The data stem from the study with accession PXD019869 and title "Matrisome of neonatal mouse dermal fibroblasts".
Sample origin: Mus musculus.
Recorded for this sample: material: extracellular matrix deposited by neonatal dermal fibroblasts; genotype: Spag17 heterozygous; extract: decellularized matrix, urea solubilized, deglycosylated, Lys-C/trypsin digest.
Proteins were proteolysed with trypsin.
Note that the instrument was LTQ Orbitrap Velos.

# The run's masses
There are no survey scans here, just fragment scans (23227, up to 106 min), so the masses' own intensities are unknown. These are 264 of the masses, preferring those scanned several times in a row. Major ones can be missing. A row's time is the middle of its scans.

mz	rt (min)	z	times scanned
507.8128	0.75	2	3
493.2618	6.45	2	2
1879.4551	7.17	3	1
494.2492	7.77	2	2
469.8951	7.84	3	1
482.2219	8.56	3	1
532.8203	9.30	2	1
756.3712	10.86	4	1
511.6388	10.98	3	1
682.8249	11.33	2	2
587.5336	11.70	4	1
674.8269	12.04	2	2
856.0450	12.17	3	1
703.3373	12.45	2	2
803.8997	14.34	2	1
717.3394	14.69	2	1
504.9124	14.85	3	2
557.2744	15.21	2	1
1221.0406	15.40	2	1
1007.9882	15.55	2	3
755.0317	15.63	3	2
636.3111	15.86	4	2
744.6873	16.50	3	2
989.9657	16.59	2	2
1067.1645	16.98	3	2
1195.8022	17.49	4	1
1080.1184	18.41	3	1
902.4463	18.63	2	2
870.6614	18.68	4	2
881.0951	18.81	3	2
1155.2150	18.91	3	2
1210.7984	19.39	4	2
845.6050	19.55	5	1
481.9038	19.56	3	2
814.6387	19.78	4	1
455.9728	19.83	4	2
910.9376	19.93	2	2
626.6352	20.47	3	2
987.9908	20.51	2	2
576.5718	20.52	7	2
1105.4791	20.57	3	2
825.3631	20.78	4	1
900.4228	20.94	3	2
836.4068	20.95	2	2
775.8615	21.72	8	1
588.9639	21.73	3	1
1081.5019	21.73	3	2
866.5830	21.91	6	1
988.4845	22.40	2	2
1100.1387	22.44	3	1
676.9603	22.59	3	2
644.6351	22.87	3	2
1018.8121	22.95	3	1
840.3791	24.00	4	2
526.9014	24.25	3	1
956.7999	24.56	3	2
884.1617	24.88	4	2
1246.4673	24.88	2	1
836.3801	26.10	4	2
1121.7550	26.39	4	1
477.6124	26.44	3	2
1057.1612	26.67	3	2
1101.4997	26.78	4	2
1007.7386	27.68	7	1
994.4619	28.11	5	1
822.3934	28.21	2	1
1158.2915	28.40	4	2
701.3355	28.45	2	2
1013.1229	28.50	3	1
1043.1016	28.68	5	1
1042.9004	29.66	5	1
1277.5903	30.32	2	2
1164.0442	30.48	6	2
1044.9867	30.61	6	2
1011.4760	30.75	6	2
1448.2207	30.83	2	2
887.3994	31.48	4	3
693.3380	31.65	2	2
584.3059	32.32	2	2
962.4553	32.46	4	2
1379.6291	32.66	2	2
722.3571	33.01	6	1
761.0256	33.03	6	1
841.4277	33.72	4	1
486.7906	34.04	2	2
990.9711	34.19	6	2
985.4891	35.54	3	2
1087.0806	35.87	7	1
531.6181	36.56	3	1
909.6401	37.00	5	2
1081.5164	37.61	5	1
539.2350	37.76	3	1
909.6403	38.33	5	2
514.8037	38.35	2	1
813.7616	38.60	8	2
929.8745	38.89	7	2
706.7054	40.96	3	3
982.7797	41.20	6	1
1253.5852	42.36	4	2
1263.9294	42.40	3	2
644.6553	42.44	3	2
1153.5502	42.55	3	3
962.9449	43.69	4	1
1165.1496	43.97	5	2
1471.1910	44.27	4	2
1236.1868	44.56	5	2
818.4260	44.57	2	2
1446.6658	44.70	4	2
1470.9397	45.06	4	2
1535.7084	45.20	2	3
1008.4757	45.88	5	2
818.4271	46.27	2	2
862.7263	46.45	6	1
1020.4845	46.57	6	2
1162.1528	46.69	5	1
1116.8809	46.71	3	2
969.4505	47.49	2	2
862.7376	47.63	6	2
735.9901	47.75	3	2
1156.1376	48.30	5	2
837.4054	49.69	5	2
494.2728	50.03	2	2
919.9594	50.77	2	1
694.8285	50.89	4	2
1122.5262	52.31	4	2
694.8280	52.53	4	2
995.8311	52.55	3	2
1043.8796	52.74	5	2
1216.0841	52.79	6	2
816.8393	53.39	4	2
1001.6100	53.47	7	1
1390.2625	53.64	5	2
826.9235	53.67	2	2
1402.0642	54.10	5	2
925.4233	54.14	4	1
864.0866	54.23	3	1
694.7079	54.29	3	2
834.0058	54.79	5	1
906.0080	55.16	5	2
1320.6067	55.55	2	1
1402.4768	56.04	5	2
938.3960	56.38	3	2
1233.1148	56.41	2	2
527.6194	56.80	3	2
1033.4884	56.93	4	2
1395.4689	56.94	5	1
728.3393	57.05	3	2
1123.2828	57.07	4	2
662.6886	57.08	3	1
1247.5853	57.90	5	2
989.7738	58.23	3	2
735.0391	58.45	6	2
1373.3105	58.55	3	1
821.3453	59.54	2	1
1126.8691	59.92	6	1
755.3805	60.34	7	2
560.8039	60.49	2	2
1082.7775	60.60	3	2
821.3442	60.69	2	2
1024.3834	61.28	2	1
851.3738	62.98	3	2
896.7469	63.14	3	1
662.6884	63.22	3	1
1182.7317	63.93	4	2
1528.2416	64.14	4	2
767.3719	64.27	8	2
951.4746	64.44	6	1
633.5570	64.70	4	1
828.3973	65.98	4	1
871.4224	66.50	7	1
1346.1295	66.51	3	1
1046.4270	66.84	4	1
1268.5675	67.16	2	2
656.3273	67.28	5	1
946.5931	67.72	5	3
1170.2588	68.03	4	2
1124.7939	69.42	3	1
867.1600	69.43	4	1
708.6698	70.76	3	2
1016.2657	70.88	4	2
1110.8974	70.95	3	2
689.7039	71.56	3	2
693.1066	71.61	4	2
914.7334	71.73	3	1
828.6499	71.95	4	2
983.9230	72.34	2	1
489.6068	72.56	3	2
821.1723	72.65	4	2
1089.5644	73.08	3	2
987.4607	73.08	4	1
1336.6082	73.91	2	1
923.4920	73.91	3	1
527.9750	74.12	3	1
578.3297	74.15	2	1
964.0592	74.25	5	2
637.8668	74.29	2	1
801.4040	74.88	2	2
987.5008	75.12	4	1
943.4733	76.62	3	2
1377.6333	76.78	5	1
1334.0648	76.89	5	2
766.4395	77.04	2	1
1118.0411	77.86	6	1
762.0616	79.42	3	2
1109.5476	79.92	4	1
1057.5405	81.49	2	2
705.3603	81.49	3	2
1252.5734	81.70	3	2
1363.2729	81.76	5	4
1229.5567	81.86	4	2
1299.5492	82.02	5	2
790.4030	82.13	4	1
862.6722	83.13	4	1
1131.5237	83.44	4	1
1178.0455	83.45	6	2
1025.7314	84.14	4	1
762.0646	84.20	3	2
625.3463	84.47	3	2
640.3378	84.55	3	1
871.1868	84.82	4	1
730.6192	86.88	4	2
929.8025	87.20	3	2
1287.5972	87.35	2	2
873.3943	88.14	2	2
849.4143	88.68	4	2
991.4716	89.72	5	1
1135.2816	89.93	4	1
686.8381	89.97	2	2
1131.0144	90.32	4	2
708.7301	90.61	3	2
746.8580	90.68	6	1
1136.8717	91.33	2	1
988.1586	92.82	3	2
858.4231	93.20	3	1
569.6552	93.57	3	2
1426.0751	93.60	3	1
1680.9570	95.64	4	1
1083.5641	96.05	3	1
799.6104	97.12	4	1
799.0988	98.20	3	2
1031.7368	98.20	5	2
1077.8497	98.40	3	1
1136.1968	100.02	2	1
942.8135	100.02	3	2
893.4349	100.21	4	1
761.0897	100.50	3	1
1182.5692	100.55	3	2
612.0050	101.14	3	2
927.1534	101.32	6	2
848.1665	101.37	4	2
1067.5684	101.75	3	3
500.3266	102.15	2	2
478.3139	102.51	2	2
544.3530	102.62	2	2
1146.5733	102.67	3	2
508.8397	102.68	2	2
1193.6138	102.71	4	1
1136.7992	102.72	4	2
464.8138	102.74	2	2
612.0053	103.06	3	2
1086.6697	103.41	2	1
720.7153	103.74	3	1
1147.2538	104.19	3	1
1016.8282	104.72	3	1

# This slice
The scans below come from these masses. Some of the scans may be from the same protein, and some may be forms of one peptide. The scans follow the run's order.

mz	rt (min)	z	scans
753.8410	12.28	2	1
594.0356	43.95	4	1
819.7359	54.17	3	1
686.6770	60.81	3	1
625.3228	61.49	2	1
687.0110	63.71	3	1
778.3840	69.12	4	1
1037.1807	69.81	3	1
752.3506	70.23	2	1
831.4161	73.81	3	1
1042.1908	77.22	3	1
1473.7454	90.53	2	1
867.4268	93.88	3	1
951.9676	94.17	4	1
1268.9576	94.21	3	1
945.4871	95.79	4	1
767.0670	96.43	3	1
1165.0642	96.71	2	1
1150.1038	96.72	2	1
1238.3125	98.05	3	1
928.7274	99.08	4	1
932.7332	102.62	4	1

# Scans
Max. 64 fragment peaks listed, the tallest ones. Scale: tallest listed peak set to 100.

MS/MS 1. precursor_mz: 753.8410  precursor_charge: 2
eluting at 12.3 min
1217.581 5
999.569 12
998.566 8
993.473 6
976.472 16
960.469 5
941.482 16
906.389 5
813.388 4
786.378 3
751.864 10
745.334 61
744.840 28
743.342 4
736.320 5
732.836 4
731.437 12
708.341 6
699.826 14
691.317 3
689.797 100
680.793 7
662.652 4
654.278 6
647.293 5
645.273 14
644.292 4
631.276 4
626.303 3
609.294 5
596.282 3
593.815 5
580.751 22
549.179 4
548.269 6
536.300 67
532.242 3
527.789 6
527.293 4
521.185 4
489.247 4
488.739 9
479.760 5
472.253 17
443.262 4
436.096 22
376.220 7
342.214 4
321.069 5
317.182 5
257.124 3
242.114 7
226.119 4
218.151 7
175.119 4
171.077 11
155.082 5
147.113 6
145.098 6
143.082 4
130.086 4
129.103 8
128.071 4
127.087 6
Peak assignments:
m/z 147.113: y1 +K
m/z 218.151: y2 +A
m/z 479.760: y8^2
m/z 536.300: y9^2 +I
m/z 593.815: y10^2 +D
m/z 321.069: b2 +C(+57.02)C(+57.02)
m/z 436.096: b3 +D
m/z 549.179: b4 +I
m/z 580.751: b9^2
m/z 645.273: b10^2 +E
m/z 680.793: b11^2 +A
m/z 129.103: y1-H2O
m/z 130.086: y1-NH3
m/z 941.482: y8-NH3
m/z 527.293: y9-H2O^2
m/z 527.789: y9-NH3^2
m/z 521.185: a4
m/z 744.840: precursor-H2O^2
m/z 745.334: precursor-NH3^2
Proposed sequence: C(+57.02)C(+57.02)DIPSRRDEAK
Probability: 0.99
Other possibilities: none

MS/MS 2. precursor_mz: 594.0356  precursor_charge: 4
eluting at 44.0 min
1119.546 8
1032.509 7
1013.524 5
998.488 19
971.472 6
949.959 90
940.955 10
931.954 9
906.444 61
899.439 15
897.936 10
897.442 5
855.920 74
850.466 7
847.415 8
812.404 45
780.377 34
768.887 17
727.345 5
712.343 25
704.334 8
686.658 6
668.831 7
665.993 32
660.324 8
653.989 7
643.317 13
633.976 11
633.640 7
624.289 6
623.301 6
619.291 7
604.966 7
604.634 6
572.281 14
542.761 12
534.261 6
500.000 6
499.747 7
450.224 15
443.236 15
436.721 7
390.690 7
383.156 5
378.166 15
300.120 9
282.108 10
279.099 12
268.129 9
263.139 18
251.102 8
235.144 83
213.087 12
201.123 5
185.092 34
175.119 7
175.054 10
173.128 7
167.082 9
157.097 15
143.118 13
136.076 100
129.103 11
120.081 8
Peak assignments:
m/z 175.119: y1 +R
m/z 443.236: y4 +GNP
m/z 572.281: y5 +E
m/z 643.317: y6 +A
m/z 780.377: y7 +H
m/z 390.690: y7^2
m/z 619.291: y10^2 +RWD
m/z 668.831: y11^2 +V
m/z 712.343: y12^2 +S
m/z 768.887: y13^2 +L
m/z 812.404: y14^2 +S
m/z 855.920: y15^2 +S
m/z 906.444: y16^2 +T
m/z 604.634: y16^3
m/z 949.959: y17^2 +S
m/z 633.640: y17^3
m/z 998.488: y18^2 +P
m/z 665.993: y18^3
m/z 499.747: y18^4
m/z 704.334: y19^3 +D
m/z 263.139: b2 +VY
m/z 378.166: b3 +D
m/z 897.442: y16-H2O^2
m/z 897.936: y16-NH3^2
m/z 940.955: y17-H2O^2
m/z 235.144: a2
m/z 157.097: internal-PS-CO
m/z 167.082: internal-PS-H2O
m/z 173.128: internal-SL-CO
m/z 185.092: internal-PS
m/z 201.123: internal-SL
m/z 213.087: internal-DP
m/z 251.102: internal-YD-CO
m/z 279.099: internal-YD
m/z 282.108: internal-DPS-H2O
m/z 300.120: internal-DPS
m/z 136.076: immonium Y
m/z 500.000: y18^4 iso1
m/z 604.966: y16^3 iso1
m/z 633.976: y17^3 iso1
Proposed sequence: VYDPSTSSLSVRWDHAEGNPR
Probability: 0.99
Other possibilities: none

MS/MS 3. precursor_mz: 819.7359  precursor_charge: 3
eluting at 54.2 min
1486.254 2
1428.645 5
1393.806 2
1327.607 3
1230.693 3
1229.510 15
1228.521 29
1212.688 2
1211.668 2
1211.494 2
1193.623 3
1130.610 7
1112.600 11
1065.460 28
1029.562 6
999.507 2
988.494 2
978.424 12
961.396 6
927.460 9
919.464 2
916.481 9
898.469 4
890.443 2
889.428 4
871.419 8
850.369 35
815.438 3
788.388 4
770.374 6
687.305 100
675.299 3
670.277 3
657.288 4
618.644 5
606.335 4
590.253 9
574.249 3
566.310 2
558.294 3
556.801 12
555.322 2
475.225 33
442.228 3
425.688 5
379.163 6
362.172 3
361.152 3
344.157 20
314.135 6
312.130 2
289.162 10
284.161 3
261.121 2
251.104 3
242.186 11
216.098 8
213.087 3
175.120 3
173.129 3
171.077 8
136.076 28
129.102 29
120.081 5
Peak assignments:
m/z 175.120: y1 +R
m/z 289.162: y3 +GG
m/z 475.225: y5 +GE
m/z 590.253: y6 +D
m/z 687.305: y7 +P
m/z 344.157: y7^2
m/z 850.369: y8 +Y
m/z 425.688: y8^2
m/z 978.424: y9 +Q
m/z 1065.460: y10 +S
m/z 1228.521: y11 +Y
m/z 1428.645: y13 +TV
m/z 242.186: b2 +LK
m/z 815.438: b7
m/z 916.481: b8 +T
m/z 1029.562: b9 +I
m/z 1130.610: b10 +T
m/z 670.277: y7-NH3
m/z 961.396: y9-NH3
m/z 1211.494: y11-NH3
m/z 898.469: b8-H2O
m/z 1112.600: b10-H2O
m/z 556.801: b10-H2O^2
m/z 1211.668: b11-H2O
m/z 606.335: b11-H2O^2
m/z 213.087: internal-PD
m/z 216.098: internal-SQ
m/z 251.104: internal-YS
m/z 261.121: internal-PY
m/z 314.135: internal-PDT
m/z 361.152: internal-YSQ-H2O
m/z 362.172: internal-TPY
m/z 379.163: internal-YSQ
m/z 442.228: internal-KPDT
m/z 574.249: internal-PDTPY
m/z 675.299: internal-PDTPYT
m/z 136.076: immonium Y
Proposed sequence: LKPDTPYTITVYSQYPDGEGGR
Probability: 0.99
Other possibilities: none

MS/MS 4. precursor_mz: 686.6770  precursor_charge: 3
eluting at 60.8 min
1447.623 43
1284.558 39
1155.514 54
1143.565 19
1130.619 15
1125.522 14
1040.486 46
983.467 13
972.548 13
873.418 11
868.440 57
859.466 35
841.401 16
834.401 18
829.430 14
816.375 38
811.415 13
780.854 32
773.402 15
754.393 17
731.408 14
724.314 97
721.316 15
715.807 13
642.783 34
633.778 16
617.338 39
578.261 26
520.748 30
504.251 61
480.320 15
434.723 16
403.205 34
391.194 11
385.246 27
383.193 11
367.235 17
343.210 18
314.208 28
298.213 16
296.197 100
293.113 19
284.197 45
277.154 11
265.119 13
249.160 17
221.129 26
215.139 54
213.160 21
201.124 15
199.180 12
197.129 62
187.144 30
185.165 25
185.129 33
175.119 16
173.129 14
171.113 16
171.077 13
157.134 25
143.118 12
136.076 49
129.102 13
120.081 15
Peak assignments:
m/z 175.119: y1 +R
m/z 403.205: y4 +GNG
m/z 504.251: y5 +T
m/z 617.338: y6 +L
m/z 754.393: y7 +H
m/z 811.415: y8 +G
m/z 868.440: y9 +G
m/z 434.723: y9^2
m/z 983.467: y10 +D
m/z 1040.486: y11 +G
m/z 520.748: y11^2
m/z 1155.514: y12 +D
m/z 578.261: y12^2
m/z 1284.558: y13 +E
m/z 642.783: y13^2
m/z 1447.623: y14 +Y
m/z 724.314: y14^2
m/z 780.854: y15^2 +I
m/z 816.375: y16^2 +A
m/z 215.139: b2 +IT
m/z 314.208: b3 +V
m/z 633.778: y13-H2O^2
m/z 715.807: y14-NH3^2
m/z 197.129: b2-H2O
m/z 296.197: b3-H2O
m/z 480.320: b5-H2O
m/z 187.144: a2
m/z 157.134: internal-IA-CO
m/z 173.129: internal-TV-CO
m/z 185.129: internal-IA
m/z 185.165: internal-VI-CO
m/z 201.124: internal-TV
m/z 213.160: internal-VI
m/z 249.160: internal-IY-CO
m/z 265.119: internal-YE-CO
m/z 277.154: internal-IY
m/z 284.197: internal-VIA
m/z 293.113: internal-YE
m/z 298.213: internal-IAI
m/z 385.246: internal-TVIA
m/z 136.076: immonium Y
Proposed sequence: ITVIAIYEDGDGGHLTGNGR
Probability: 0.99
Other possibilities: none

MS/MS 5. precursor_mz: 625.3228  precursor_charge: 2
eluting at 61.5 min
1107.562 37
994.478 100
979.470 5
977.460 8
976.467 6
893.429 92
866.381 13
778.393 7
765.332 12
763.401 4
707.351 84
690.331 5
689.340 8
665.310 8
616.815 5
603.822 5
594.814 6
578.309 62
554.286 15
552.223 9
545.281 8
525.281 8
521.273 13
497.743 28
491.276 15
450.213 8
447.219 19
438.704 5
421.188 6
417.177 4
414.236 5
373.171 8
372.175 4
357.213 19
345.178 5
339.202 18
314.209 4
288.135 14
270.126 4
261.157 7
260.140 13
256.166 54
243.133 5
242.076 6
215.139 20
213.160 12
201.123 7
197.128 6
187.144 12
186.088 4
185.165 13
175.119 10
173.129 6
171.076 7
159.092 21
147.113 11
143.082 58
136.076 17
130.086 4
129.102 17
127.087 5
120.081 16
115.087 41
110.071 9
Peak assignments:
m/z 147.113: y1 +K
m/z 491.276: y4 +GMR
m/z 578.309: y5 +S
m/z 707.351: y6 +E
m/z 893.429: y7 +W
m/z 447.219: y7^2
m/z 994.478: y8 +T
m/z 497.743: y8^2
m/z 1107.562: y9 +L
m/z 554.286: y9^2
m/z 143.082: b1 +(+43.01)-V
m/z 256.166: b2 +L
m/z 357.213: b3 +T
m/z 129.102: y1-H2O
m/z 130.086: y1-NH3
m/z 689.340: y6-H2O
m/z 690.331: y6-NH3
m/z 438.704: y7-NH3^2
m/z 976.467: y8-H2O
m/z 977.460: y8-NH3
m/z 545.281: y9-H2O^2
m/z 339.202: b3-H2O
m/z 525.281: b4-H2O
m/z 115.087: a1
m/z 616.815: precursor-NH3^2
m/z 187.144: internal-LT-CO
m/z 197.128: internal-LT-H2O
m/z 215.139: internal-LT
m/z 260.140: internal-TW-CO
m/z 270.126: internal-TW-H2O
m/z 288.135: internal-TW
m/z 417.177: internal-TWE
m/z 159.092: immonium W
Proposed sequence: (+43.01)-VLTWESGMRK
Probability: 0.85
Other possibilities: none

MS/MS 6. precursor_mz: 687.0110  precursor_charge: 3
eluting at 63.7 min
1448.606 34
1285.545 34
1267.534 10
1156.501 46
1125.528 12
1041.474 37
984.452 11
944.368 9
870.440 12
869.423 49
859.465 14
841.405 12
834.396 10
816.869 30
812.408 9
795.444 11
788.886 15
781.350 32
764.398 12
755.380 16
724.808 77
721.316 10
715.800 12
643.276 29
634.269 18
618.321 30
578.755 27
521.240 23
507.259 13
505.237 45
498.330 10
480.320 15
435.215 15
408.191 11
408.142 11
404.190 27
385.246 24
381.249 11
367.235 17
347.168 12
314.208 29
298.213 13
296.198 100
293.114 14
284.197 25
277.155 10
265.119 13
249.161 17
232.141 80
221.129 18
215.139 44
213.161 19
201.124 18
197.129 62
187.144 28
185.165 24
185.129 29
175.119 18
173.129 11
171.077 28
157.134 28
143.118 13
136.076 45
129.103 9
Compared with scan 4, the neutral mass is about 1.00 Da heavier. Shared peaks include that scan's b2, b3 and y1. Shifted by that mass, divided by the ion's charge: that scan's y7 to 755.380, y8 to 812.408, y9 to 869.423, y9^2 to 435.215, y10 to 984.452.
Peak assignments:
m/z 175.119: y1 +R
m/z 232.141: y2 +G
m/z 347.168: y3 +N(+0.98)
m/z 404.190: y4 +G
m/z 505.237: y5 +T
m/z 618.321: y6 +L
m/z 755.380: y7 +H
m/z 812.408: y8 +G
m/z 869.423: y9 +G
m/z 435.215: y9^2
m/z 984.452: y10 +D
m/z 1041.474: y11 +G
m/z 521.240: y11^2
m/z 1156.501: y12 +D
m/z 578.755: y12^2
m/z 1285.545: y13 +E
m/z 643.276: y13^2
m/z 1448.606: y14 +Y
m/z 724.808: y14^2
m/z 781.350: y15^2 +I
m/z 816.869: y16^2 +A
m/z 215.139: b2 +IT
m/z 314.208: b3 +V
m/z 498.330: b5 +IA
m/z 1267.534: y13-H2O
m/z 634.269: y13-H2O^2
m/z 715.800: y14-H2O^2
m/z 197.129: b2-H2O
m/z 296.198: b3-H2O
m/z 480.320: b5-H2O
m/z 187.144: a2
m/z 157.134: internal-IA-CO
m/z 173.129: internal-TV-CO
m/z 185.129: internal-IA
m/z 185.165: internal-VI-CO
m/z 201.124: internal-TV
m/z 213.161: internal-VI
m/z 249.161: internal-IY-CO
m/z 265.119: internal-YE-CO
m/z 277.155: internal-IY
m/z 284.197: internal-VIA
m/z 293.114: internal-YE
m/z 298.213: internal-IAI
m/z 385.246: internal-TVIA
m/z 408.142: internal-YED
m/z 136.076: immonium Y
Proposed sequence: ITVIAIYEDGDGGHLTGN(+0.98)GR
Probability: 0.99
Other possibilities: none

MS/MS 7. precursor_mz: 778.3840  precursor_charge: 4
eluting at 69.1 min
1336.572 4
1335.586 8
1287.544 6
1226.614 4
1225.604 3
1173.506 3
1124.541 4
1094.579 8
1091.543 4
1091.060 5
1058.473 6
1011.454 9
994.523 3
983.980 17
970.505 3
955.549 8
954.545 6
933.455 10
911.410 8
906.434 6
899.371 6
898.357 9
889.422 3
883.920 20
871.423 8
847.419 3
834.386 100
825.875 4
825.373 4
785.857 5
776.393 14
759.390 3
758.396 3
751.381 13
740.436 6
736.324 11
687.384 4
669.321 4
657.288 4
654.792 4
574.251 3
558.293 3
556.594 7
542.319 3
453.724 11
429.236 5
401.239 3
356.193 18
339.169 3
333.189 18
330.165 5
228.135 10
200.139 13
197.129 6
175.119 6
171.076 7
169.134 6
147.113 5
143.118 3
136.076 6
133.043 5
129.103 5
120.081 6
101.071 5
Peak assignments:
m/z 175.119: y1 +R
m/z 333.189: y3 +TG
m/z 906.434: y9
m/z 453.724: y9^2
m/z 654.792: y13^2
m/z 736.324: y14^2 +Y
m/z 785.857: y15^2 +V
m/z 834.386: y16^2 +P
m/z 556.594: y16^3
m/z 883.920: y17^2 +V
m/z 933.455: y18^2 +V
m/z 983.980: y19^2 +T
m/z 228.135: b2 +NL
m/z 356.193: b3 +Q
m/z 669.321: b6 +PDT
m/z 825.373: y16-H2O^2
m/z 825.875: y16-NH3^2
m/z 339.169: b3-NH3
m/z 1226.614: b11-H2O
m/z 200.139: a2
m/z 169.134: internal-VP-CO
m/z 197.129: internal-VP
m/z 574.251: internal-PDTPY
m/z 101.071: immonium Q
m/z 136.076: immonium Y
Proposed sequence: NLQPDTPYTITVVPVYTEGDGGRTSDTGR with an M+1 precursor
Probability: 0.99
Other possibilities: none

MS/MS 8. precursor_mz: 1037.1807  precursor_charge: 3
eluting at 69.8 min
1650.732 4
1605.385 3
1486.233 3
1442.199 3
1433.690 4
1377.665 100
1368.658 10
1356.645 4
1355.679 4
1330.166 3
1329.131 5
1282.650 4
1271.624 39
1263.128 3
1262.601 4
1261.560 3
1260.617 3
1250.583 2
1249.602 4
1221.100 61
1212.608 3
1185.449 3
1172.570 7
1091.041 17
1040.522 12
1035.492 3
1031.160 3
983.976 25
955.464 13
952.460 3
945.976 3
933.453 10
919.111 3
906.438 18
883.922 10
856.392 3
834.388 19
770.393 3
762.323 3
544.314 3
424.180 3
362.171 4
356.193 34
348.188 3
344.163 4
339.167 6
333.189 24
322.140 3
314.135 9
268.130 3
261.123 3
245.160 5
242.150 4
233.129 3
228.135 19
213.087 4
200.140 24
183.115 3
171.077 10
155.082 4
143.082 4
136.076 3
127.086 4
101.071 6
Peak assignments:
m/z 333.189: y3 +TGR
m/z 268.130: y5^2 +SD
m/z 906.438: y9
m/z 834.388: y16^2
m/z 883.922: y17^2 +V
m/z 933.453: y18^2 +V
m/z 983.976: y19^2 +T
m/z 1040.522: y20^2 +I
m/z 1091.041: y21^2 +T
m/z 1172.570: y22^2 +Y
m/z 1221.100: y23^2 +P
m/z 1271.624: y24^2 +T
m/z 1329.131: y25^2 +D
m/z 1377.665: y26^2 +P
m/z 228.135: b2 +NL
m/z 356.193: b3 +Q
m/z 1650.732: y16-NH3
m/z 1368.658: y26-H2O^2
m/z 339.167: b3-NH3
m/z 200.140: a2
m/z 213.087: internal-PD
m/z 233.129: internal-PY-CO
m/z 242.150: internal-LQ
m/z 261.123: internal-PY
m/z 314.135: internal-PDT
m/z 344.163: internal-TPY-H2O
m/z 362.171: internal-TPY
m/z 101.071: immonium Q
m/z 136.076: immonium Y
Proposed sequence: NLQPDTPYTITVVPVYTEGDGGRTSDTGR
Probability: 0.99
Other possibilities: none

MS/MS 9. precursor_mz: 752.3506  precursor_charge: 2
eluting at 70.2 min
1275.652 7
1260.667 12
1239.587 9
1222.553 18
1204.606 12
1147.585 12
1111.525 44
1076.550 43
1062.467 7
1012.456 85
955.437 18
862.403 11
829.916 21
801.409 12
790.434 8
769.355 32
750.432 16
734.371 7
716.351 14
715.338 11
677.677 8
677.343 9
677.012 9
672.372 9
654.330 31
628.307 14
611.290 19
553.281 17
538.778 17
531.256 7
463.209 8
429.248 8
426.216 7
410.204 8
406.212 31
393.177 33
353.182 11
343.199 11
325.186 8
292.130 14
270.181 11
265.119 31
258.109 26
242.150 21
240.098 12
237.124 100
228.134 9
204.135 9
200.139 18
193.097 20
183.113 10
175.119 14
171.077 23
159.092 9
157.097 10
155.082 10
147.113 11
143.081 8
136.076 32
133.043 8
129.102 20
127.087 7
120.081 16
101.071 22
Peak assignments:
m/z 147.113: y1 +K
m/z 406.212: y3 +C(+57.02)V
m/z 553.281: y4 +F
m/z 654.330: y5 +T
m/z 769.355: y6 +D
m/z 955.437: y7 +W
m/z 1012.456: y8 +G
m/z 1111.525: y9 +V
m/z 1239.587: y10 +Q
m/z 265.119: b2 +TY
m/z 393.177: b3 +Q
m/z 129.102: y1-H2O
m/z 1222.553: y10-NH3
m/z 611.290: y10-H2O^2
m/z 531.256: b5-H2O
m/z 237.124: a2
m/z 157.097: internal-VG
m/z 200.139: internal-QV-CO
m/z 228.134: internal-QV
m/z 292.130: internal-YQ
m/z 101.071: immonium Q
m/z 120.081: immonium F
m/z 133.043: immonium C(cam)
m/z 136.076: immonium Y
m/z 159.092: immonium W
Proposed sequence: TYQVGWDTFC(+57.02)VK
Probability: 0.99
Other possibilities: none

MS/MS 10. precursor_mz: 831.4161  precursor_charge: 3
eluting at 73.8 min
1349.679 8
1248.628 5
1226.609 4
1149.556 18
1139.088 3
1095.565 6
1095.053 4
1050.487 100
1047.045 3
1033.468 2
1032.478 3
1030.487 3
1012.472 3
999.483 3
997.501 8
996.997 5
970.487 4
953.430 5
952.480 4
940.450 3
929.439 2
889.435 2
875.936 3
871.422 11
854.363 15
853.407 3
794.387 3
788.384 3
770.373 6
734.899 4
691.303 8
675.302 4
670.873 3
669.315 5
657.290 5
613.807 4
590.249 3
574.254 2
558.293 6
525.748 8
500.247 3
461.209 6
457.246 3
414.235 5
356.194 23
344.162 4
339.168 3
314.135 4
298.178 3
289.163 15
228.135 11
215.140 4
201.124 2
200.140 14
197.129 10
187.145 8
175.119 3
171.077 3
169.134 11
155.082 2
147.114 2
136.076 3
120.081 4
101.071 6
Relative to scan 8, this peptide measures about 617.29 Da lighter. The peaks in common include that scan's b2 and b3. Shifted by that mass, divided by the ion's charge: that scan's y16^2 to 525.748 (y10^2 here).
Peak assignments:
m/z 175.119: y1 +R
m/z 289.163: y3 +GG
m/z 461.209: y5 +GD
m/z 590.249: y6 +E
m/z 691.303: y7 +T
m/z 854.363: y8 +Y
m/z 953.430: y9 +V
m/z 1050.487: y10 +P
m/z 525.748: y10^2
m/z 1149.556: y11 +V
m/z 1248.628: y12 +V
m/z 1349.679: y13 +T
m/z 228.135: b2 +NL
m/z 356.194: b3 +Q
m/z 669.315: b6 +PDT
m/z 929.439: b8 +PY
m/z 1030.487: b9 +T
m/z 1032.478: y10-H2O
m/z 1033.468: y10-NH3
m/z 339.168: b3-NH3
m/z 1012.472: b9-H2O
m/z 1226.609: b11-H2O
m/z 200.140: a2
m/z 169.134: internal-VP-CO
m/z 187.145: internal-TI-CO
m/z 197.129: internal-VP
m/z 201.124: internal-TV
m/z 215.140: internal-TI
m/z 314.135: internal-PDT
m/z 574.254: internal-PDTPY
m/z 675.302: internal-PDTPYT
m/z 101.071: immonium Q
m/z 136.076: immonium Y
Proposed sequence: NLQPDTPYTITVVPVYTEGDGGR
Probability: 0.99
Other possibilities: none

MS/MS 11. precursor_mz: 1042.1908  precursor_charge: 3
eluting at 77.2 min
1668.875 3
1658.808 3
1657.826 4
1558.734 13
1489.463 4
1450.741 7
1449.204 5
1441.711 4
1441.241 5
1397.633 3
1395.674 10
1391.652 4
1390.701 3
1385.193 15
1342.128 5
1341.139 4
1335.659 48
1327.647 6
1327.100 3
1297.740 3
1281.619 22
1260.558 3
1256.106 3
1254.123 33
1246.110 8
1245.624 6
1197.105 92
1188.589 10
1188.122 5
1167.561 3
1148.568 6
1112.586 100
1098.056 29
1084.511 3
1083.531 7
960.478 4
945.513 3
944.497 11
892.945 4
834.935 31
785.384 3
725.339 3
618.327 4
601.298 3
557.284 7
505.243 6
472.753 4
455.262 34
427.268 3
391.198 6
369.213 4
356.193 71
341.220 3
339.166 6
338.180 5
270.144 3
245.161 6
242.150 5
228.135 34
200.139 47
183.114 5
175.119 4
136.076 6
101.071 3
Peak assignments:
m/z 175.119: y1 +R
m/z 338.180: y2 +Y
m/z 944.497: y8
m/z 472.753: y8^2
m/z 1112.586: y10 +PA
m/z 1668.875: y14
m/z 834.935: y14^2
m/z 1098.056: y19^2
m/z 1197.105: y21^2 +PT
m/z 1254.123: y22^2 +N
m/z 1335.659: y23^2 +Y
m/z 1385.193: y24^2 +V
m/z 228.135: b2 +NI
m/z 356.193: b3 +Q
m/z 455.262: b4 +V
m/z 618.327: b5 +Y
m/z 1395.674: y12-H2O
m/z 1188.589: y21-NH3^2
m/z 1245.624: y22-NH3^2
m/z 339.166: b3-NH3
m/z 601.298: b5-NH3
m/z 200.139: a2
m/z 427.268: a4
m/z 242.150: internal-IQ
m/z 341.220: internal-IQV
m/z 391.198: internal-QVY
m/z 505.243: internal-QVYN
m/z 557.284: internal-DVRW
m/z 101.071: immonium Q
m/z 136.076: immonium Y
Proposed sequence: NIQVYNPTPNSLDVRWDPAPGPVQQYR
Probability: 0.90
Other possibilities: none

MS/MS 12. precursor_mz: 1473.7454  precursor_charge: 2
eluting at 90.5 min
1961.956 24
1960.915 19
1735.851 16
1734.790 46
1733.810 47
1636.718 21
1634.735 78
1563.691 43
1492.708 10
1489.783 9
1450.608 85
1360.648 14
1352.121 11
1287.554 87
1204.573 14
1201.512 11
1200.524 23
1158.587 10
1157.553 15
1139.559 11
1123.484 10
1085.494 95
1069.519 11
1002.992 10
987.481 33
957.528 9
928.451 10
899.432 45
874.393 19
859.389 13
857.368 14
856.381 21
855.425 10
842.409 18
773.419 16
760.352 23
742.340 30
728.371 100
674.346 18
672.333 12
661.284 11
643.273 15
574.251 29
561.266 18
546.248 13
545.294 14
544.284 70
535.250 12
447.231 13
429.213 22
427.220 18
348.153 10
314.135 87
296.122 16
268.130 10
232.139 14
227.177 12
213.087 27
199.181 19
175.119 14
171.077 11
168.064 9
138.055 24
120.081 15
Peak assignments:
m/z 175.119: y1 +R
m/z 232.139: y2 +G
m/z 447.231: y4 +SQ
m/z 544.284: y5 +P
m/z 728.371: y7 +PS
m/z 842.409: y8 +N
m/z 899.432: y9 +G
m/z 1085.494: y11 +GE
m/z 1200.524: y12 +D
m/z 1287.554: y13 +S
m/z 1450.608: y14 +Y
m/z 1563.691: y15 +L
m/z 1634.735: y16 +A
m/z 1733.810: y17 +V
m/z 1960.915: y19 +NI
m/z 1360.648: y26^2
m/z 227.177: b2 +LI
m/z 1352.121: y26-NH3^2
m/z 199.181: a2
m/z 213.087: internal-PD
m/z 296.122: internal-PDT-H2O
m/z 314.135: internal-PDT
m/z 348.153: internal-PYS
m/z 427.220: internal-IPDT
m/z 561.266: internal-PYSVN
m/z 574.251: internal-PDTPY
m/z 661.284: internal-PDTPYS
m/z 674.346: internal-PYSVNI
Proposed sequence: LIPDTPYSVNIVALYSDGEGNPSPSQGR
Probability: 0.90
Other possibilities: none

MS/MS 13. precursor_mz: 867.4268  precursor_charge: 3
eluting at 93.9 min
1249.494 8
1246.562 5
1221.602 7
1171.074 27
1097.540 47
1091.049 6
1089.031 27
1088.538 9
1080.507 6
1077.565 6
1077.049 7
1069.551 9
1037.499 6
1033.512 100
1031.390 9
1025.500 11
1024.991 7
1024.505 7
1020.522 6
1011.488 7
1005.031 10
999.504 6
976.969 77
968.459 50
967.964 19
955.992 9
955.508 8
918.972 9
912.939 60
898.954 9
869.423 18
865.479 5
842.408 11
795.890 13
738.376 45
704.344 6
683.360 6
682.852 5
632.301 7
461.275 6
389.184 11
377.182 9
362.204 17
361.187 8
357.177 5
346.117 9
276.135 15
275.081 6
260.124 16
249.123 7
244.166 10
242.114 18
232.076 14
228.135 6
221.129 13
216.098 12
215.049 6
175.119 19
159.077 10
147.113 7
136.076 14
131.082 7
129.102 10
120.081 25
Peak assignments:
m/z 175.119: y1 +R
m/z 632.301: y10^2
m/z 738.376: y12^2 +IV
m/z 795.890: y13^2 +D
m/z 869.423: y14^2 +F
m/z 912.939: y15^2 +S
m/z 976.969: y16^2 +Q
m/z 1033.512: y17^2 +I
m/z 1097.540: y18^2 +Q
m/z 1171.074: y19^2 +F
m/z 1221.602: y20^2 +T
m/z 159.077: b2 +SA
m/z 260.124: b3 +T
m/z 999.504: y8-NH3
m/z 1246.562: y10-NH3
m/z 967.964: y16-H2O^2
m/z 968.459: y16-NH3^2
m/z 1024.505: y17-H2O^2
m/z 1024.991: y17-NH3^2
m/z 1088.538: y18-H2O^2
m/z 1089.031: y18-NH3^2
m/z 242.114: b3-H2O
m/z 389.184: b4-H2O
m/z 131.082: a2
m/z 216.098: internal-QS
m/z 221.129: internal-TF-CO
m/z 249.123: internal-TF
m/z 276.135: internal-FQ
m/z 377.182: internal-TFQ
m/z 120.081: immonium F
m/z 1025.500: y17-NH3^2 iso1
Proposed sequence: SATFQIQSFDIVC(+57.02)SPVWTSRDR
Probability: 0.99
Other possibilities: none

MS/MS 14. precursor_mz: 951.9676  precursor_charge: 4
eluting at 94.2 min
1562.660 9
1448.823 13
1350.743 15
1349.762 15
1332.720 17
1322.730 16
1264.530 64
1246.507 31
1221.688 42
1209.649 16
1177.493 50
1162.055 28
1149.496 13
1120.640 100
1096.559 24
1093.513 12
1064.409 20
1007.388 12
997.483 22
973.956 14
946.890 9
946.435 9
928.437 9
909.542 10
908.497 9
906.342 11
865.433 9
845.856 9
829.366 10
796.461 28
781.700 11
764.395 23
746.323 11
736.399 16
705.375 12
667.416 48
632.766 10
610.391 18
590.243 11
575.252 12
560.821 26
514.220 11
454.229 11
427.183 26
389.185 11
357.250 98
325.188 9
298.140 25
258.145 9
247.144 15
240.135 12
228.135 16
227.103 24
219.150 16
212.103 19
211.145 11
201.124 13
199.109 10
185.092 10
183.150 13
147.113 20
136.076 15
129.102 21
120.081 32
Peak assignments:
m/z 147.113: y1 +K
m/z 357.250: y3 +PI
m/z 610.391: y6 +PGV
m/z 667.416: y7 +G
m/z 796.461: y8 +E
m/z 909.542: y9 +L
m/z 1120.640: y11 +PN
m/z 560.821: y11^2
m/z 1221.688: y12 +T
m/z 1349.762: y13 +Q
m/z 1448.823: y14 +V
m/z 906.342: b8
m/z 1007.388: b9 +T
m/z 1064.409: b10 +G
m/z 1177.493: b11 +L
m/z 1264.530: b12 +S
m/z 632.766: b12^2
m/z 845.856: b16^2
m/z 129.102: y1-H2O
m/z 1332.720: y13-NH3
m/z 1246.507: b12-H2O
m/z 946.890: b18-H2O^2
m/z 1149.496: a11
m/z 183.150: internal-PI-CO
m/z 185.092: internal-SP
m/z 199.109: internal-TP
m/z 201.124: internal-LS
m/z 211.145: internal-PI
m/z 212.103: internal-PN
m/z 219.150: internal-VF-CO
m/z 227.103: internal-PE
m/z 228.135: internal-VQ
m/z 240.135: internal-GLS-H2O
m/z 247.144: internal-VF
m/z 258.145: internal-GLS
m/z 298.140: internal-PEA
m/z 325.188: internal-PNL
m/z 427.183: internal-PEAE
m/z 454.229: internal-PNLE
m/z 590.243: internal-PEAEY
m/z 120.081: immonium F
m/z 136.076: immonium Y
Proposed sequence: GSETSHC(+57.02)FTGLSPEAEYGVTVFVQTPNLEGPGVPIK
Probability: 0.90
Other possibilities: none

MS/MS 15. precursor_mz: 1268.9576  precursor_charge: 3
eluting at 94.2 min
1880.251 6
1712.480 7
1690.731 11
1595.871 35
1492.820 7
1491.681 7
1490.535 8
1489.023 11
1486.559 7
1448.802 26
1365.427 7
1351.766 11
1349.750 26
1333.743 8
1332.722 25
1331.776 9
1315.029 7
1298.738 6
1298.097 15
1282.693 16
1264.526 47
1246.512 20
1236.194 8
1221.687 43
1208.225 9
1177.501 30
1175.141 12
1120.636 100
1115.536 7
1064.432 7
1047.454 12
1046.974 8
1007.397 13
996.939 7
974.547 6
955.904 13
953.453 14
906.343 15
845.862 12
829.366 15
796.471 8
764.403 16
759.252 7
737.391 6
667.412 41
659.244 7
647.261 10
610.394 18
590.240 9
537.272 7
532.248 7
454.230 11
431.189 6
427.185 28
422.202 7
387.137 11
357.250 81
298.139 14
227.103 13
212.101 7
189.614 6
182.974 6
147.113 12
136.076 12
The same neutral mass as scan 14, at another charge and at about the same time. Shared peaks include that scan's y3, y6, y7, y8, y11, y12, y13 and y14.
Peak assignments:
m/z 147.113: y1 +K
m/z 357.250: y3 +PI
m/z 610.394: y6 +PGV
m/z 667.412: y7 +G
m/z 796.471: y8 +E
m/z 1120.636: y11 +PNL
m/z 1221.687: y12 +T
m/z 1349.750: y13 +Q
m/z 1448.802: y14 +V
m/z 1595.871: y15 +F
m/z 906.343: b8
m/z 1007.397: b9 +T
m/z 1177.501: b11 +GL
m/z 1264.526: b12 +S
m/z 1690.731: b16
m/z 845.862: b16^2
m/z 955.904: b18^2 +YG
m/z 1332.722: y13-NH3
m/z 1246.512: b12-H2O
m/z 227.103: internal-PE
m/z 298.139: internal-PEA
m/z 427.185: internal-PEAE
m/z 454.230: internal-PNLE
m/z 136.076: immonium Y
Proposed sequence: GSETSHC(+57.02)FTGLSPEAEYGVTVFVQTPNLEGPGVPIK
Probability: 0.90
Other possibilities: none

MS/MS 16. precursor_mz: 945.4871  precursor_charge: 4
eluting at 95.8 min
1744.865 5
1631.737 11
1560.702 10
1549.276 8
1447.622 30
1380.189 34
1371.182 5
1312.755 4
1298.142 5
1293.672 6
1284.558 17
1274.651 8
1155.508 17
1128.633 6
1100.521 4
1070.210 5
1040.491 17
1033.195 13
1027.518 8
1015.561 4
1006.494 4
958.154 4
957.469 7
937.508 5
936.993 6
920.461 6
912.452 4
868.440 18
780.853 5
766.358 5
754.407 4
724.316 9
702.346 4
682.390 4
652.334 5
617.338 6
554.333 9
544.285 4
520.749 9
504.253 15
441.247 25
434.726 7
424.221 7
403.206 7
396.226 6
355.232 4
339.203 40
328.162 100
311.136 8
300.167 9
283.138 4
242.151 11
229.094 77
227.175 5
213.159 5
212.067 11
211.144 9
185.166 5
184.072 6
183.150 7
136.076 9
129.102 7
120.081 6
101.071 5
Relative to scan 4, the neutral mass is about 1720.91 Da heavier. The peaks in common include scan 4's y9^2, y11, y11^2, y12, y13, y14, y14^2 and y15^2.
Peak assignments:
m/z 403.206: y4
m/z 504.253: y5 +T
m/z 617.338: y6 +L
m/z 868.440: y9 +GGH
m/z 434.726: y9^2
m/z 1040.491: y11 +GD
m/z 520.749: y11^2
m/z 1155.508: y12 +D
m/z 1284.558: y13 +E
m/z 1447.622: y14 +Y
m/z 724.316: y14^2
m/z 1560.702: y15 +I
m/z 780.853: y15^2
m/z 1631.737: y16 +A
m/z 1380.189: y26^2
m/z 920.461: y26^3
m/z 1549.276: y29^2 +PLQ
m/z 1033.195: y29^3
m/z 229.094: b2 +NN
m/z 328.162: b3 +V
m/z 441.247: b4 +I
m/z 554.333: b5 +L
m/z 682.390: b6 +Q
m/z 1371.182: y26-H2O^2
m/z 212.067: b2-NH3
m/z 311.136: b3-NH3
m/z 424.221: b4-NH3
m/z 300.167: a3
m/z 183.150: internal-PL-CO
m/z 185.166: internal-VI-CO
m/z 211.144: internal-PL
m/z 213.159: internal-VI
m/z 227.175: internal-IL
m/z 242.151: internal-LQ
m/z 339.203: internal-LQP
m/z 355.232: internal-ILQ
m/z 652.334: internal-PLQPDT
m/z 702.346: internal-PDTPYK
m/z 101.071: immonium Q
m/z 136.076: immonium Y
Proposed sequence: NNVILQPLQPDTPYKITVIAIYEDGDGGHLTGNGR
Probability: 0.99
Other possibilities: none

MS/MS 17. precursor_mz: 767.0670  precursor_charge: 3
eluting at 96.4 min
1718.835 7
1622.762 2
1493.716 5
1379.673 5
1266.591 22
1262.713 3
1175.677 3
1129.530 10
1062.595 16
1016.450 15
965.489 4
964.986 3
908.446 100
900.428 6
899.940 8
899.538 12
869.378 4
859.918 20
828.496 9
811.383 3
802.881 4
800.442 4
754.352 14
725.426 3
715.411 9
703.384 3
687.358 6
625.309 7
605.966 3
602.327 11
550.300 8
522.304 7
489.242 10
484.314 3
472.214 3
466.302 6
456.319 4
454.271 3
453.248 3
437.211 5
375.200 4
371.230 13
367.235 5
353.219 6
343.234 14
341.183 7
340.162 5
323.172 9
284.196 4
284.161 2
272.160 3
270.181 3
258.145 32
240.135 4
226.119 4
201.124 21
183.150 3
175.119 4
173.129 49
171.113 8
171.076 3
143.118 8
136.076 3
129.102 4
Peak assignments:
m/z 175.119: y1 +R
m/z 625.309: y4 +WYT
m/z 754.352: y5 +E
m/z 869.378: y6 +D
m/z 1016.450: y7 +F
m/z 1129.530: y8 +I
m/z 1266.591: y9 +H
m/z 1379.673: y10 +I
m/z 1493.716: y11 +N
m/z 1718.835: y13 +PQ
m/z 859.918: y13^2
m/z 908.446: y14^2 +P
m/z 964.986: y15^2 +L
m/z 201.124: b2 +TV
m/z 258.145: b3 +G
m/z 371.230: b4 +L
m/z 484.314: b5 +L
m/z 802.881: y12-NH3^2
m/z 899.940: y14-NH3^2
m/z 240.135: b3-H2O
m/z 353.219: b4-H2O
m/z 466.302: b5-H2O
m/z 173.129: a2
m/z 343.234: a4
m/z 456.319: a5
m/z 143.118: internal-GL-CO
m/z 171.113: internal-GL
m/z 226.119: internal-PQ
m/z 270.181: internal-VGL
m/z 284.196: internal-GLL
m/z 323.172: internal-PPQ
m/z 340.162: internal-PQN
m/z 437.211: internal-PPQN
m/z 453.248: internal-PQNI
m/z 550.300: internal-PPQNI
m/z 687.358: internal-PPQNIH
m/z 703.384: internal-PQNIHI
m/z 136.076: immonium Y
m/z 965.489: y15^2 iso1
Proposed sequence: TVGLLPPQNIHIFDEWYTR
Probability: 0.99
Other possibilities: none

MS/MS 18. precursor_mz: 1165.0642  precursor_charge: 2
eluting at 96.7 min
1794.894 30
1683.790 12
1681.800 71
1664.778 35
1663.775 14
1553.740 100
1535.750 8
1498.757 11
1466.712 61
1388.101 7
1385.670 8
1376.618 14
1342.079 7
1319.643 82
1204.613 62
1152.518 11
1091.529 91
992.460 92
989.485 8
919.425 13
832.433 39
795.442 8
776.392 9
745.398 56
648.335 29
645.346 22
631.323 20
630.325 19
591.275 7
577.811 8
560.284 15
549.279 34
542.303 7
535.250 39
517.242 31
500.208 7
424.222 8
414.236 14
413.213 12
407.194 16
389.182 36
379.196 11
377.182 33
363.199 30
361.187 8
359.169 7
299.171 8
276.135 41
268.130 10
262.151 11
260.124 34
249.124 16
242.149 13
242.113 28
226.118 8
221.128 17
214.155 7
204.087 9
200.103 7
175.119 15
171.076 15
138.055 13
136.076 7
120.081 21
Peak assignments:
m/z 175.119: y1 +R
m/z 262.151: y2 +S
m/z 363.199: y3 +T
m/z 549.279: y4 +W
m/z 745.398: y6 +PV
m/z 832.433: y7 +S
m/z 992.460: y8 +C(+57.02)
m/z 1091.529: y9 +V
m/z 1204.613: y10 +I
m/z 1319.643: y11 +D
m/z 1466.712: y12 +F
m/z 1553.740: y13 +S
m/z 1794.894: y15 +IQ
m/z 260.124: b3 +SAT
m/z 407.194: b4 +F
m/z 535.250: b5 +Q
m/z 648.335: b6 +I
m/z 776.392: b7 +Q
m/z 1681.800: b15
m/z 631.323: y5-NH3
m/z 1535.750: y13-H2O
m/z 242.113: b3-H2O
m/z 389.182: b4-H2O
m/z 517.242: b5-H2O
m/z 630.325: b6-H2O
m/z 1663.775: b15-H2O
m/z 1664.778: b15-NH3
m/z 379.196: a4
m/z 214.155: internal-QI-CO
m/z 221.128: internal-TF-CO
m/z 242.149: internal-QI
m/z 249.124: internal-TF
m/z 276.135: internal-FQ
m/z 359.169: internal-TFQ-H2O
m/z 377.182: internal-TFQ
m/z 120.081: immonium F
Proposed sequence: SATFQIQSFDIVC(+57.02)SPVWTSR
Probability: 0.99
Other possibilities: none

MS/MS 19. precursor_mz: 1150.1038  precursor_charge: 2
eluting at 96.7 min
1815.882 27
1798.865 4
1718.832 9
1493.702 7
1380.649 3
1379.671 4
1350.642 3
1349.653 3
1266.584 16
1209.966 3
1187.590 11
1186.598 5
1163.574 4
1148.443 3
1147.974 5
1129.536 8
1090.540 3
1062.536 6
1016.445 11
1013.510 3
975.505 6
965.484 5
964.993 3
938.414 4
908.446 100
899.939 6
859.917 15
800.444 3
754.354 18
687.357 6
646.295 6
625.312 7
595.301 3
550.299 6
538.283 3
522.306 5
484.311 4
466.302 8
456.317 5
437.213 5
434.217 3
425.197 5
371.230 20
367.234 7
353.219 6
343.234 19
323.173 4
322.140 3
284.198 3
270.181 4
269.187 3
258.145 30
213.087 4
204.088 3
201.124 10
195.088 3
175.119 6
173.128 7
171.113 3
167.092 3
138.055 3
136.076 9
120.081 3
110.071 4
The same neutral mass as scan 17, in a different charge state and at about the same time. Recurring here: that scan's y8, y9, y10, y11, y13, y13^2, y14^2 and y15^2.
Peak assignments:
m/z 175.119: y1 +R
m/z 625.312: y4 +WYT
m/z 754.354: y5 +E
m/z 1016.445: y7 +FD
m/z 1129.536: y8 +I
m/z 1266.584: y9 +H
m/z 1379.671: y10 +I
m/z 1493.702: y11 +N
m/z 1718.832: y13 +PQ
m/z 859.917: y13^2
m/z 1815.882: y14 +P
m/z 908.446: y14^2
m/z 964.993: y15^2 +L
m/z 201.124: b2 +TV
m/z 258.145: b3 +G
m/z 371.230: b4 +L
m/z 484.311: b5 +L
m/z 1798.865: y14-NH3
m/z 899.939: y14-NH3^2
m/z 353.219: b4-H2O
m/z 466.302: b5-H2O
m/z 173.128: a2
m/z 343.234: a4
m/z 456.317: a5
m/z 171.113: internal-GL
m/z 270.181: internal-VGL
m/z 284.198: internal-GLL
m/z 323.173: internal-PPQ
m/z 437.213: internal-PPQN
m/z 550.299: internal-PPQNI
m/z 687.357: internal-PPQNIH
m/z 110.071: immonium H
m/z 120.081: immonium F
m/z 136.076: immonium Y
Proposed sequence: TVGLLPPQNIHIFDEWYTR
Probability: 0.99
Other possibilities: none

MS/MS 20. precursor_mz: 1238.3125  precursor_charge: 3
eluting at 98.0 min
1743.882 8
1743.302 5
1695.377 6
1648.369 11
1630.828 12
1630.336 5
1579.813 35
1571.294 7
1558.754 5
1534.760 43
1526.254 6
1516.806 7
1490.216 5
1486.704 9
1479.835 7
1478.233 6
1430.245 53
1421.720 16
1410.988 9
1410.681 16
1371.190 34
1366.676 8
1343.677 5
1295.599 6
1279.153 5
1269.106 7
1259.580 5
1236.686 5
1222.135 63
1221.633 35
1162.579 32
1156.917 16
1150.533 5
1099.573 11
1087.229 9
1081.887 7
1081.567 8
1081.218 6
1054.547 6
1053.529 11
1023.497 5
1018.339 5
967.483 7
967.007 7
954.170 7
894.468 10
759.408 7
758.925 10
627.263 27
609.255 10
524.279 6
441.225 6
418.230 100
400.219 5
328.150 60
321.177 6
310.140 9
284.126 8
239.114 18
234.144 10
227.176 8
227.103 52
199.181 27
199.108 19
Peak assignments:
m/z 234.144: y2 +SK
m/z 321.177: y3 +S
m/z 418.230: y4 +P
m/z 1516.806: y14
m/z 894.468: y16^2 +RD
m/z 1430.245: y25^2
m/z 1579.813: y28^2 +PSD
m/z 1630.336: y29^2 +T
m/z 1162.579: y31^3 +PE
m/z 227.176: b2 +LL
m/z 400.219: y4-H2O
m/z 1421.720: y25-NH3^2
m/z 1571.294: y28-NH3^2
m/z 199.181: a2
m/z 284.126: internal-ADP
m/z 310.140: internal-PET-H2O
m/z 328.150: internal-PET
m/z 627.263: internal-PETPSD
m/z 1630.828: y29^2 iso1
Proposed sequence: LLPETPSDPFAIWQITDRDYRPQVGVIADPSSK with an M+1 precursor
Probability: 0.90
Other possibilities: none

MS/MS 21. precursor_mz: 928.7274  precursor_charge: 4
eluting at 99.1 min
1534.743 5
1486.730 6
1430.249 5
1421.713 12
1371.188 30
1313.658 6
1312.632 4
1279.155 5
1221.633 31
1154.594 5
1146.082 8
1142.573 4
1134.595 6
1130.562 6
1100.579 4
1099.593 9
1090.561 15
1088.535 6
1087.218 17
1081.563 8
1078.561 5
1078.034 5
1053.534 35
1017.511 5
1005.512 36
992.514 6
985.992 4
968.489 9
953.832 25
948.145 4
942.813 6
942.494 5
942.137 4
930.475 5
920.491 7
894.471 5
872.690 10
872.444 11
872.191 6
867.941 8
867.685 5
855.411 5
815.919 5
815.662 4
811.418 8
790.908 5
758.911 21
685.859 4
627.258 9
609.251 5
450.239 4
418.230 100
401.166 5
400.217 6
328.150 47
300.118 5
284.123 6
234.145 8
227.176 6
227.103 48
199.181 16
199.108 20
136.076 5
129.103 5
Peak assignments:
m/z 234.145: y2 +SK
m/z 418.230: y4 +PS
m/z 758.911: y14^2
m/z 894.471: y16^2 +RD
m/z 1430.249: y25^2
m/z 953.832: y25^3
m/z 1053.534: y28^3 +PSD
m/z 1087.218: y29^3 +T
m/z 872.191: y31^4 +PE
m/z 227.176: b2 +LL
m/z 129.103: y1-H2O
m/z 400.217: y4-H2O
m/z 199.181: a2
m/z 284.123: internal-ADP
m/z 300.118: internal-PSD
m/z 328.150: internal-PET
m/z 401.166: internal-TPSD
m/z 627.258: internal-PETPSD
m/z 136.076: immonium Y
m/z 872.444: y31^4 iso1
m/z 872.690: y31^4 iso2
Proposed sequence: LLPETPSDPFAIWQITDRDYRPQVGVIADPSSK
Probability: 0.90
Other possibilities: none

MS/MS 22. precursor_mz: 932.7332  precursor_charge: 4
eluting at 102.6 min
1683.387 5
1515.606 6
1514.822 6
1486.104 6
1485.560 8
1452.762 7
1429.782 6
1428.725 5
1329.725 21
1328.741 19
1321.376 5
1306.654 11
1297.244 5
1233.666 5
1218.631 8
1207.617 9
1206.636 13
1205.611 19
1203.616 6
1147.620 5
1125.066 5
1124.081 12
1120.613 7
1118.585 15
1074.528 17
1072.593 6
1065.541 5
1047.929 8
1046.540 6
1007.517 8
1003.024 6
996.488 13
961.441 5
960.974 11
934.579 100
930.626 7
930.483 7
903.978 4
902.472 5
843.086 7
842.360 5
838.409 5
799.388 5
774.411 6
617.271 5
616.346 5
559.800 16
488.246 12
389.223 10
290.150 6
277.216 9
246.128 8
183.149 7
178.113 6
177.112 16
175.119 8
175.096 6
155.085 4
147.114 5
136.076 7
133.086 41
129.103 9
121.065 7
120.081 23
Peak assignments:
m/z 175.119: y1 +R
m/z 488.246: y4 +PSE
m/z 616.346: y5 +K
m/z 774.411: y7 +AS
m/z 1072.593: y10 +ANI
m/z 1428.725: y13 +NEL
m/z 960.974: y17^2
m/z 996.488: y18^2 +A
m/z 1074.528: y20^2 +GV
m/z 1124.081: y21^2 +V
m/z 290.150: b3 +AAF
m/z 389.223: b4 +V
m/z 902.472: b9
m/z 1065.541: y20-H2O^2
m/z 1118.585: b11-H2O
m/z 1218.631: b12-NH3
m/z 120.081: immonium F
m/z 136.076: immonium Y
Proposed sequence: AAFVIQQSGFSVFVVGVADVDYNELANIASKPSER
Probability: 0.90
Other possibilities: none

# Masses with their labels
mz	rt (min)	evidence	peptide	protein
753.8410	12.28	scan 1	C(+57.02)C(+57.02)DIPSRRDEAK	Col12a1
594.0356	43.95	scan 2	VYDPSTSSLSVRWDHAEGNPR	Col12a1
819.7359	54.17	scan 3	LKPDTPYTITVYSQYPDGEGGR	Col12a1
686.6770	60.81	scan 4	ITVIAIYEDGDGGHLTGNGR	Col12a1
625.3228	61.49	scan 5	(+43.01)-VLTWESGMRK	Col12a1
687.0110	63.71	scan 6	ITVIAIYEDGDGGHLTGN(+0.98)GR	Col12a1
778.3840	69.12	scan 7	NLQPDTPYTITVVPVYTEGDGGRTSDTGR with an M+1 precursor	Col12a1
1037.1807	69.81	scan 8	NLQPDTPYTITVVPVYTEGDGGRTSDTGR	Col12a1
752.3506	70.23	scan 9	TYQVGWDTFC(+57.02)VK	Col12a1
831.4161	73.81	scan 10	NLQPDTPYTITVVPVYTEGDGGR	Col12a1
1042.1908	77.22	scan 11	NIQVYNPTPNSLDVRWDPAPGPVQQYR	Col12a1
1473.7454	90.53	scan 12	LIPDTPYSVNIVALYSDGEGNPSPSQGR	Col12a1
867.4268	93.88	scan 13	SATFQIQSFDIVC(+57.02)SPVWTSRDR	Col12a1
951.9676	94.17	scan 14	GSETSHC(+57.02)FTGLSPEAEYGVTVFVQTPNLEGPGVPIK	Col12a1
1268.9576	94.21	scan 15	GSETSHC(+57.02)FTGLSPEAEYGVTVFVQTPNLEGPGVPIK	Col12a1
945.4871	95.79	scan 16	NNVILQPLQPDTPYKITVIAIYEDGDGGHLTGNGR	Col12a1
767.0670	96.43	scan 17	TVGLLPPQNIHIFDEWYTR	Col12a1
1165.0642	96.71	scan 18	SATFQIQSFDIVC(+57.02)SPVWTSR	Col12a1
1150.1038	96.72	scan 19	TVGLLPPQNIHIFDEWYTR	Col12a1
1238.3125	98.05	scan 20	LLPETPSDPFAIWQITDRDYRPQVGVIADPSSK with an M+1 precursor	Col12a1
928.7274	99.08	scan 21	LLPETPSDPFAIWQITDRDYRPQVGVIADPSSK	Col12a1
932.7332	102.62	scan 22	AAFVIQQSGFSVFVVGVADVDYNELANIASKPSER	Col12a1

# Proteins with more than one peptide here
- Scans 1, 2, 3, 4, 5, 6, 7, 8, 9, 10, 11, 12, 13, 14, 15, 16, 17, 18, 19, 20, 21 and 22: 17 peptides of Collagen alpha-1(XII) chain (Col12a1, Q60847). These scans cover residues 1815-1836, 1854-1874, 1904-1932, 1941-1967, 1996-2023, 2080-2133, 2214-2225, 2254-2289, 2416-2425, 2446-2480, 2587-2619 and 2700-2733 of its 3120 residues.